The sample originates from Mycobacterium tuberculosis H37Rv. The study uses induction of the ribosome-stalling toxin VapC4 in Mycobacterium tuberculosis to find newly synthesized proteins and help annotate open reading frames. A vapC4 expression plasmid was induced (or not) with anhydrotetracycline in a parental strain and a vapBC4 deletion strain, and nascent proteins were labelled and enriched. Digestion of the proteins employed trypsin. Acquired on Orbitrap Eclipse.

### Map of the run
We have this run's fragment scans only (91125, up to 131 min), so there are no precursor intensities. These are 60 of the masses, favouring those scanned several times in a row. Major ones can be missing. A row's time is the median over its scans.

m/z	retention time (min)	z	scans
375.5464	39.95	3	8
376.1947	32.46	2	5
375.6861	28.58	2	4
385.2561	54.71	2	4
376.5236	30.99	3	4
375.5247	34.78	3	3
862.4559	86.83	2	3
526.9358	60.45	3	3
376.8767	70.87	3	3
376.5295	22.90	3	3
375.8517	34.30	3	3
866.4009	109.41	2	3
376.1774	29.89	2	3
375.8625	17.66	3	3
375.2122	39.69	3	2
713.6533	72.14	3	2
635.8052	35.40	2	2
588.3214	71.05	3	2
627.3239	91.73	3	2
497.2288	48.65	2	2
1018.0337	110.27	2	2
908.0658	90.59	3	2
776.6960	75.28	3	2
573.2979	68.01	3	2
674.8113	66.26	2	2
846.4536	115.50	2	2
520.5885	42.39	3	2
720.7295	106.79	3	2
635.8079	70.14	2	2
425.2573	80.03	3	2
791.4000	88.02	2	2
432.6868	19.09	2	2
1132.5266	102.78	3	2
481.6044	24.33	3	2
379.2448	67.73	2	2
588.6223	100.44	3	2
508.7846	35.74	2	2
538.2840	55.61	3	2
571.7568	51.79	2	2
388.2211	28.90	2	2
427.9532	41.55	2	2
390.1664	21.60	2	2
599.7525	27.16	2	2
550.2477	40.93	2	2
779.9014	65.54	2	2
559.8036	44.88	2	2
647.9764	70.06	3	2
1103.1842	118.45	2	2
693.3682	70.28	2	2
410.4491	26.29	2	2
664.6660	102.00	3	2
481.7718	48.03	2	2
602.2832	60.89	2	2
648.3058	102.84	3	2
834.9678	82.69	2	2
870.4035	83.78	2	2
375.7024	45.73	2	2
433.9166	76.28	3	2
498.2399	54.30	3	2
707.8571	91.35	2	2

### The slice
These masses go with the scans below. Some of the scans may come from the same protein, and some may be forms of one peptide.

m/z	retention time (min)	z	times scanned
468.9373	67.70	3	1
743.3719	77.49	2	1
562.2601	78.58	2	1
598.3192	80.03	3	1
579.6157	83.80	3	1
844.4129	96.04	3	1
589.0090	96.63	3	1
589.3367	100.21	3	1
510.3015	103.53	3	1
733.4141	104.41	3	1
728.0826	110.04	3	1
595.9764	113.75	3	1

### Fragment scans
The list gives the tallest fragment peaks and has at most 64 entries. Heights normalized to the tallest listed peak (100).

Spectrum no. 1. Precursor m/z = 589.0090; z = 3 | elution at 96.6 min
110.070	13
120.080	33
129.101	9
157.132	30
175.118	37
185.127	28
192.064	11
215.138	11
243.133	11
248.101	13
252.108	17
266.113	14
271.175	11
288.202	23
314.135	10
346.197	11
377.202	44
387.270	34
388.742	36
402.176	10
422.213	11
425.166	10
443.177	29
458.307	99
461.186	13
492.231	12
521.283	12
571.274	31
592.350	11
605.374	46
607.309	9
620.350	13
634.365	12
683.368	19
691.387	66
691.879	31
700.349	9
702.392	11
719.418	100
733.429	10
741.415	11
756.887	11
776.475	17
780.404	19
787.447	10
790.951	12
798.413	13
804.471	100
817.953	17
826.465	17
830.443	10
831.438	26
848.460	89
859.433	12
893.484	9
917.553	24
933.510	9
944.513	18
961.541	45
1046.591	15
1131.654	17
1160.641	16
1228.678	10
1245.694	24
Shortlist:
* IAVVHNGIIENFAVLR 0.99
Protein: Glutamine--fructose-6-phosphate aminotransferase [isomerizing] (glmS, P9WN49)
Marked peaks:
  175.118 y1
  288.202 y2
  387.270 y3
  458.307 y4
  605.374 y5
  719.418 y6
  848.460 y7
  961.541 y8
  1131.654 y10
  1245.694 y11
  691.879 y12^2
  741.415 y13^2
  790.951 y14^2
  826.465 y15^2
  185.127 b2
  634.365 b6
  691.387 b7
  346.197 b7^2
  804.471 b8
  917.553 b9
  1046.591 b10
  1160.641 b11
  271.175 y2-NH3
  702.392 y6-NH3
  830.443 y7-H2O
  831.438 y7-NH3
  944.513 y8-NH3
  683.368 y12-NH3^2
  817.953 y15-NH3^2
  787.447 b8-NH3
  157.132 a2
  776.475 a8
  215.138 internal-IE-CO
  243.133 internal-IE
  252.108 internal-HN
  422.213 internal-HNGI
  110.070 immonium H
  120.080 immonium F

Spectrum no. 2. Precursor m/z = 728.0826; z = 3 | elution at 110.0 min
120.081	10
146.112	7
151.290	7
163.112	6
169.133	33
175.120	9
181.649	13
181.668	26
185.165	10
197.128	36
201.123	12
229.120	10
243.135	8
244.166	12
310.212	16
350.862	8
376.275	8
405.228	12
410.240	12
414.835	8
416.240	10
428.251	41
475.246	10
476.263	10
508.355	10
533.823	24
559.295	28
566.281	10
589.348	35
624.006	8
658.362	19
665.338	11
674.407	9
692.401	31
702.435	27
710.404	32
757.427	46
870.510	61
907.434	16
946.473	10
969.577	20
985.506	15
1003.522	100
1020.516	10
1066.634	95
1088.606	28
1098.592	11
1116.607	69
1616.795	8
Shortlist:
* HGPIALIEDGLPVIVVMPSPK 0.99
Protein: Glutamine--fructose-6-phosphate aminotransferase [isomerizing] (glmS, P9WN49)
Marked peaks:
  244.166 y2
  428.251 y4
  559.295 y5
  658.362 y6
  757.427 y7
  870.510 y8
  969.577 y9
  1066.634 y10
  533.823 y10^2
  405.228 b4
  476.263 b5
  589.348 b6
  702.435 b7
  416.240 b8^2
  1003.522 b10
  1116.607 b11
  410.240 y4-H2O
  985.506 b10-H2O
  1098.592 b11-H2O
  1088.606 a11
  169.133 internal-PV-CO
  197.128 internal-PV
  243.135 internal-IE
  310.212 internal-LPV

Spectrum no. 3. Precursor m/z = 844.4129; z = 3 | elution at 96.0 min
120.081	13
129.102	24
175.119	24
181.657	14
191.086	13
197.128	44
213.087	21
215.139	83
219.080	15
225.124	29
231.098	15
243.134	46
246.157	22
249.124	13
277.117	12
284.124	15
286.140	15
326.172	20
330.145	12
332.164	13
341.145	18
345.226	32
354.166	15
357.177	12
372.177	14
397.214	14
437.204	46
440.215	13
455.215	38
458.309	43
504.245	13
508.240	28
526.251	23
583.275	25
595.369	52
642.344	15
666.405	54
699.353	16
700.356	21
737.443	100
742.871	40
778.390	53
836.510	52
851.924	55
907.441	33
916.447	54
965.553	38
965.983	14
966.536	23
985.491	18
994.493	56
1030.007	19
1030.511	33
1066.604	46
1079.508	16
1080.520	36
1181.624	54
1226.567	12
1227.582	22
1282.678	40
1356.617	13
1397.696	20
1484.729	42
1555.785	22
Shortlist:
* ELETAGVEFASDTDTEVAAHLVAR 0.99
Protein: Glutamine--fructose-6-phosphate aminotransferase [isomerizing] (glmS, P9WN49)
Marked peaks:
  175.119 y1
  246.157 y2
  345.226 y3
  458.309 y4
  595.369 y5
  666.405 y6
  737.443 y7
  836.510 y8
  965.553 y9
  1066.604 y10
  1181.624 y11
  1282.678 y12
  1397.696 y13
  699.353 y13^2
  1484.729 y14
  742.871 y14^2
  1555.785 y15
  778.390 y15^2
  851.924 y16^2
  916.447 y17^2
  965.983 y18^2
  994.493 y19^2
  1030.007 y20^2
  243.134 b2
  372.177 b3
  700.356 b7
  907.441 y17-H2O^2
  985.491 y19-H2O^2
  225.124 b2-H2O
  354.166 b3-H2O
  455.215 b4-H2O
  526.251 b5-H2O
  583.275 b6-H2O
  215.139 a2
  213.087 internal-ET-H2O
  231.098 internal-ET
  249.124 internal-EF-CO
  277.117 internal-EF
  286.140 internal-GVE
  357.177 internal-AGVE
  120.081 immonium F
  1030.511 y20^2 13C

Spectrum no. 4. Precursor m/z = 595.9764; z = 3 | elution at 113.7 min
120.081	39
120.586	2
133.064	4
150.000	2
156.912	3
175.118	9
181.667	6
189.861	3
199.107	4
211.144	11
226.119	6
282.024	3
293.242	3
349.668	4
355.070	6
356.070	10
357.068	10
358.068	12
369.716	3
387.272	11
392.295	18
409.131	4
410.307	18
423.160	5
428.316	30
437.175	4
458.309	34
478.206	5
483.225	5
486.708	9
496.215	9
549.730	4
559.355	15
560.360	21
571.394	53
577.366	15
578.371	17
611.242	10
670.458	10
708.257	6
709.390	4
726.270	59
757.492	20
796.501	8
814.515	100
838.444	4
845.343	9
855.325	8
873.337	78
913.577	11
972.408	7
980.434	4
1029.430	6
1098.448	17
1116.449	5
Shortlist:
* HGETADDFVGSVLAVLR 0.99
Protein: Glutamine--fructose-6-phosphate aminotransferase [isomerizing] (glmS, P9WN49)
Marked peaks:
  175.118 y1
  387.272 y3
  458.309 y4
  571.394 y5
  670.458 y6
  757.492 y7
  814.515 y8
  913.577 y9
  496.215 b5
  611.242 b6
  726.270 b7
  873.337 b8
  437.175 b8^2
  972.408 b9
  486.708 b9^2
  1029.430 b10
  1116.449 b11
  796.501 y8-H2O
  478.206 b5-H2O
  708.257 b7-H2O
  855.325 b8-H2O
  1098.448 b11-H2O
  549.730 b11-H2O^2
  845.343 a8
  120.081 immonium F

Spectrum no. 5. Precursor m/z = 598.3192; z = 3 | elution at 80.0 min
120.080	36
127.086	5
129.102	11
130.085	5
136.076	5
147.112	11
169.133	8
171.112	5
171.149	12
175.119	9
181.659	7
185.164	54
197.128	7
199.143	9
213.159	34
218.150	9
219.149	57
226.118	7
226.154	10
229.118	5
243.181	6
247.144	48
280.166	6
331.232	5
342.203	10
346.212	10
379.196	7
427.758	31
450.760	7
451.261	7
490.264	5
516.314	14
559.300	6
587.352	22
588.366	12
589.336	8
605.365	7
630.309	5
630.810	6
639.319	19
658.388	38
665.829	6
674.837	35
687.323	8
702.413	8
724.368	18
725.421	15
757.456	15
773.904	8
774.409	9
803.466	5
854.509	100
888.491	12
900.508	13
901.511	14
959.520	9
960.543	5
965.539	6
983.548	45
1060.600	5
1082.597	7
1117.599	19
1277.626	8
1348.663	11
Shortlist:
* VFVVAC[Carbamidomethyl]GTAYHSGLLAK 0.99
Protein: Glutamine--fructose-6-phosphate aminotransferase [isomerizing] (glmS, P9WN49)
Marked peaks:
  147.112 y1
  218.150 y2
  331.232 y3
  588.366 y6
  725.421 y7
  888.491 y8
  959.520 y9
  1117.599 y11
  559.300 y11^2
  1277.626 y12
  639.319 y12^2
  1348.663 y13
  674.837 y13^2
  724.368 y14^2
  773.904 y15^2
  247.144 b2
  346.212 b3
  516.314 b5
  129.102 y1-H2O
  130.085 y1-NH3
  630.309 y12-H2O^2
  630.810 y12-NH3^2
  665.829 y13-H2O^2
  219.149 a2
  171.112 internal-VA
  171.149 internal-VV-CO
  199.143 internal-VV
  120.080 immonium F
  136.076 immonium Y
  774.409 y15^2 13C

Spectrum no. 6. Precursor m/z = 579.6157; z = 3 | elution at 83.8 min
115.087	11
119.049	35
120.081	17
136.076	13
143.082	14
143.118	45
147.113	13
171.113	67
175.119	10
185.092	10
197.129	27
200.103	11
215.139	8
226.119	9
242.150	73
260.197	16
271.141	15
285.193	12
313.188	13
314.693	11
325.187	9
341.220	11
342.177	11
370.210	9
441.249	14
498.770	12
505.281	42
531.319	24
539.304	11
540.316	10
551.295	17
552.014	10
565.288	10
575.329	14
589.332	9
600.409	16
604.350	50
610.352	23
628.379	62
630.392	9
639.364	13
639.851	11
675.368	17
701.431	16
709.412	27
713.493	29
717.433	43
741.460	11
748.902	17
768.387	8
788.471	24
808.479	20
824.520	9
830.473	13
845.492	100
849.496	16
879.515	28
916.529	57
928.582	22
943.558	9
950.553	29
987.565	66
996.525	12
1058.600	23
Shortlist:
* ELAYMHAEGFAAGELK 0.60
Protein: Glutamine--fructose-6-phosphate aminotransferase [isomerizing] (glmS, P9WN49), if the peptide is right
Marked peaks:
  147.113 y1
  260.197 y2
  565.288 y11^2
  215.139 a2
  120.081 immonium F
  136.076 immonium Y
Likely also present: VAAAGAIVGAVMK [z=2] - b2 171.113, b3 242.150, b4 313.188, b5 370.210, b6 441.249, y5 505.281, y6 604.350, y7 717.433, y8 788.471, y9 845.492, y10 916.529, y11 987.565, y12 1058.600

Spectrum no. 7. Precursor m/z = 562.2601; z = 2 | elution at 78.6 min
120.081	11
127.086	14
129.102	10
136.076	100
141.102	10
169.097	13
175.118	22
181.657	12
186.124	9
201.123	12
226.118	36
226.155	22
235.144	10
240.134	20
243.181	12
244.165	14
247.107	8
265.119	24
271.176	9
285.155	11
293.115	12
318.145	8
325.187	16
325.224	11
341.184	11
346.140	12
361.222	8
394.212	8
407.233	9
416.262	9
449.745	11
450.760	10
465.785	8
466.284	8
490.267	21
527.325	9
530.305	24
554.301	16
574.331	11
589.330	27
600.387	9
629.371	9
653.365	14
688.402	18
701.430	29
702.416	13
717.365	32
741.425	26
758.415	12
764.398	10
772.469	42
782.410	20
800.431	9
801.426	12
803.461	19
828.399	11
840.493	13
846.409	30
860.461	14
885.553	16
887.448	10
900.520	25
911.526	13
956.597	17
Shortlist:
* GGYEYFM[Oxidation]LK 0.99
Protein: Glutamine--fructose-6-phosphate aminotransferase [isomerizing] (glmS, P9WN49)
Marked peaks:
  407.233 y3
  554.301 y4
  717.365 y5
  846.409 y6
  129.102 y1-H2O
  653.365 y5-CH4SO
  782.410 y6-CH4SO
  828.399 y6-H2O
  120.081 immonium F
  136.076 immonium Y
Likely also present: APAIATGLALAR [z=2] - b2 169.097, y1 175.118, b3 240.134, y6 600.387, y7 701.430, y8 772.469, y9 885.553

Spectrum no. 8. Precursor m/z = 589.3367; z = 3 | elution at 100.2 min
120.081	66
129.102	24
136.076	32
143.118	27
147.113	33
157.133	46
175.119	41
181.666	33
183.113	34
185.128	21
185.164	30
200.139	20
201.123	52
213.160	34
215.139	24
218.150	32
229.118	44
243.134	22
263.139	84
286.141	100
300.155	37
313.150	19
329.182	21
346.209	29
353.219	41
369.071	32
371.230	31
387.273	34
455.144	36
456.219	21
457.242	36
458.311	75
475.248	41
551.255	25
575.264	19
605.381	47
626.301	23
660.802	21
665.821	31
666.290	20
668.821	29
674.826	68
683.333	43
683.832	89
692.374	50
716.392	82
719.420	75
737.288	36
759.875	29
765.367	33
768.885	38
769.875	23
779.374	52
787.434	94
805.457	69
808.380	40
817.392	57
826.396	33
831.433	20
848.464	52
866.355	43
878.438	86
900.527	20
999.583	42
Against scan 1, the neutral mass is about 0.98 Da heavier. Recurring here: scan 1's b2, y1, y3, y4, y5, y6 and y7. Moved by the same mass: scan 1's b7 to 692.374, b8 to 805.457.
Shortlist:
* IAVVHN[Deamidated]GIIENFAVLR 0.90
Protein: Glutamine--fructose-6-phosphate aminotransferase [isomerizing] (glmS, P9WN49)
Marked peaks:
  175.119 y1
  387.273 y3
  458.311 y4
  605.381 y5
  719.420 y6
  848.464 y7
  185.128 b2
  692.374 b7
  805.457 b8
  831.433 y7-NH3
  900.527 b9-H2O
  157.133 a2
  286.141 internal-N[Deamidated]GI
  120.081 immonium F

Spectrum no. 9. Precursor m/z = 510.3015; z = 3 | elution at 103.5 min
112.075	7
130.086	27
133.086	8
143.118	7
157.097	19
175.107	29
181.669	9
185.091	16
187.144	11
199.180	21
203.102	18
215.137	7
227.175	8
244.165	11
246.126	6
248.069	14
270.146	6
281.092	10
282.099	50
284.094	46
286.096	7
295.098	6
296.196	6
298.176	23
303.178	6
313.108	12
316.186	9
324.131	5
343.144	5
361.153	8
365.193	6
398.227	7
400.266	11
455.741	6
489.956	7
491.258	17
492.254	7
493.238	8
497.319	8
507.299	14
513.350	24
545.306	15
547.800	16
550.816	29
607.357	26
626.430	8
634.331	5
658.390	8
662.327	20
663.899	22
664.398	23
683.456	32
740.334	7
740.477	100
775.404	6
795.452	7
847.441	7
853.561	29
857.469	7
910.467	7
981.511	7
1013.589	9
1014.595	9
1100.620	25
Shortlist:
* TTLLSC[Carbamidomethyl]LGGILRPK 0.99
Protein: Uncharacterized ABC transporter ATP-binding protein Rv0073 (Rv0073, P9WQK5) (or a close relative)
Marked peaks:
  244.165 y2
  400.266 y3
  513.350 y4
  626.430 y5
  683.456 y6
  740.477 y7
  853.561 y8
  1013.589 y9
  507.299 y9^2
  1100.620 y10
  550.816 y10^2
  607.357 y11^2
  663.899 y12^2
  203.102 b2
  316.186 b3
  130.086 y1-NH3
  185.091 b2-H2O
  298.176 b3-H2O
  175.107 a2
  187.144 internal-TL-CO
  199.180 internal-LL-CO
  215.137 internal-TL
  227.175 internal-LL
  248.069 internal-SC[Carbamidomethyl]
  343.144 internal-LSC[Carbamidomethyl]-H2O
  361.153 internal-LSC[Carbamidomethyl]
  664.398 y12^2 13C
  1014.595 y9 13C

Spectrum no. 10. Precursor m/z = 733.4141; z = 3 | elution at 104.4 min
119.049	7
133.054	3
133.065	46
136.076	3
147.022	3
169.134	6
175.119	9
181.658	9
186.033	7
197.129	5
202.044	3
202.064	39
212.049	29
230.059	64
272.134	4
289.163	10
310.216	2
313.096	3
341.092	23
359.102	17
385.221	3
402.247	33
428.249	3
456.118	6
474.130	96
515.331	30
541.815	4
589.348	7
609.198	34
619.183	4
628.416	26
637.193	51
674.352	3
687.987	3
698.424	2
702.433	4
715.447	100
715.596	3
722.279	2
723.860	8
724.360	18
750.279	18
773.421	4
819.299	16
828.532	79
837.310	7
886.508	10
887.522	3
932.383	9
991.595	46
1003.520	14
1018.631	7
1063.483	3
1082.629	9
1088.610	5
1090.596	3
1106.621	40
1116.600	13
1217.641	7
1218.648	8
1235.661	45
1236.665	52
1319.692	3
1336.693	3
Relative to scan 2, this peptide measures about 15.99 Da heavier. The peaks in common include that scan's b6, b7, b10, b11 and y4. Moved by the same mass, divided by the ion's charge: scan 2's y6 to 674.352, y7 to 773.421, y8 to 886.508, y10 to 1082.629, y10^2 to 541.815.
Shortlist:
* HGPIALIEDGLPVIVVM[Oxidation]PSPK 0.90
Protein: Glutamine--fructose-6-phosphate aminotransferase [isomerizing] (glmS, P9WN49)
Marked peaks:
  428.249 y4
  674.352 y6
  773.421 y7
  886.508 y8
  1082.629 y10
  541.815 y10^2
  589.348 b6
  702.433 b7
  1003.520 b10
  1116.600 b11
  1018.631 y10-CH4SO
  1088.610 a11

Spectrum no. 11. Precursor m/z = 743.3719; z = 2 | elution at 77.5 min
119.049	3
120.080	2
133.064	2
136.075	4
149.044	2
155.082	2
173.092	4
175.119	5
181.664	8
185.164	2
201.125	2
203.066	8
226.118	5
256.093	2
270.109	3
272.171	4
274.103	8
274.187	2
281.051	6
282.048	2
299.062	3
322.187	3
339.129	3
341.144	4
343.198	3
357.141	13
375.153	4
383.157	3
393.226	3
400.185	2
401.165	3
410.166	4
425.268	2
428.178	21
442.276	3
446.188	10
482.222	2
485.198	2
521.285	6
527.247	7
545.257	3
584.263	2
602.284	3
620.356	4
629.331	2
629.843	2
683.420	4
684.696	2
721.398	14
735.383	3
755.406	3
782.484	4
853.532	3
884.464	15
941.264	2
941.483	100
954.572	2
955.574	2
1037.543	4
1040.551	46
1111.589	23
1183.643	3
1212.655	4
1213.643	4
Shortlist:
* SDATAVGYTVQAFR 0.99
Protein: Uncharacterized ABC transporter ATP-binding protein Rv0073 (Rv0073, P9WQK5)
Marked peaks:
  175.119 y1
  322.187 y2
  393.226 y3
  521.285 y4
  620.356 y5
  721.398 y6
  884.464 y7
  941.483 y8
  1040.551 y9
  1111.589 y10
  1212.655 y11
  203.066 b2
  274.103 b3
  375.153 b4
  446.188 b5
  545.257 b6
  602.284 b7
  256.093 b3-H2O
  357.141 b4-H2O
  428.178 b5-H2O
  527.247 b6-H2O
  584.263 b7-H2O
  155.082 internal-AT-H2O
  173.092 internal-AT
  201.125 internal-TV
  343.198 internal-ATAV
  120.080 immonium F
  136.075 immonium Y

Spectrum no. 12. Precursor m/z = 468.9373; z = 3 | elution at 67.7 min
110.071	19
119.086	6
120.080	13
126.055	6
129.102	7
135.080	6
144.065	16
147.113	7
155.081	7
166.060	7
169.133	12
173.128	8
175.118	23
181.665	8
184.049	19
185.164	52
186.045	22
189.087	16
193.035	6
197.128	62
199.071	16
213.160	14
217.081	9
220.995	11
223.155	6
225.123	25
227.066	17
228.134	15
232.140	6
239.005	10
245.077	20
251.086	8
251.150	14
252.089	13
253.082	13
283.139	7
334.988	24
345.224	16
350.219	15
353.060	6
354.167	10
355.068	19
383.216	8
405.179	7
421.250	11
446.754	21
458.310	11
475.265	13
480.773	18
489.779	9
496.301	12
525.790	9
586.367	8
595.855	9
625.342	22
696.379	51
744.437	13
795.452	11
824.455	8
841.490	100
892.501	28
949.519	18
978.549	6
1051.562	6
Shortlist:
* VIAATGPVAELAHR 0.99
Protein: Glutamine--fructose-6-phosphate aminotransferase [isomerizing] (glmS, P9WN49)
Marked peaks:
  175.118 y1
  383.216 y3
  496.301 y4
  625.342 y5
  696.379 y6
  795.452 y7
  892.501 y8
  446.754 y8^2
  949.519 y9
  475.265 y9^2
  525.790 y10^2
  213.160 b2
  185.164 a2
  110.071 immonium H
Likely also present: DTVIHPGTQLLGR [z=3] - b2 217.081, y2 232.140, y3 345.224, y4 458.310, y5 586.367, y7 744.437, y8 841.490, y9 978.549

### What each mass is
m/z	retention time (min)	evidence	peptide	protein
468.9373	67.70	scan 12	VIAATGPVAELAHR	glmS
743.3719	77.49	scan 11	SDATAVGYTVQAFR	Rv0073
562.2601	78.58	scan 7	GGYEYFM[Oxidation]LK	glmS
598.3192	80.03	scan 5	VFVVAC[Carbamidomethyl]GTAYHSGLLAK	glmS
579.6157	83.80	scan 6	ELAYMHAEGFAAGELK (uncertain)	glmS, if the peptide is right
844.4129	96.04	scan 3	ELETAGVEFASDTDTEVAAHLVAR	glmS
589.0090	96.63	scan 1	IAVVHNGIIENFAVLR	glmS
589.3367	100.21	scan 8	IAVVHN[Deamidated]GIIENFAVLR	glmS
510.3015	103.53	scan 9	TTLLSC[Carbamidomethyl]LGGILRPK	Rv0073 (or a close relative)
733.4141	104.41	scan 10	HGPIALIEDGLPVIVVM[Oxidation]PSPK	glmS
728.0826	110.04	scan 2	HGPIALIEDGLPVIVVMPSPK	glmS
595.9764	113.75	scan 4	HGETADDFVGSVLAVLR	glmS

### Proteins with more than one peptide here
- Scans 1, 2, 3, 4, 5, 7, 8, 10 and 12: 7 peptides of Glutamine--fructose-6-phosphate aminotransferase [isomerizing] (glmS, P9WN49). These scans cover residues 98-113, 115-138, 142-158, 259-267, 307-323, 459-472 and 516-536 of its 624 residues. Scan 6 may belong here too.
- Scans 9 and 11: 2 peptides of Uncharacterized ABC transporter ATP-binding protein Rv0073 (Rv0073, P9WQK5). These scans cover residues 47-60 and 297-310 of its 330 residues. 1 of the peptides could also come from a close relative.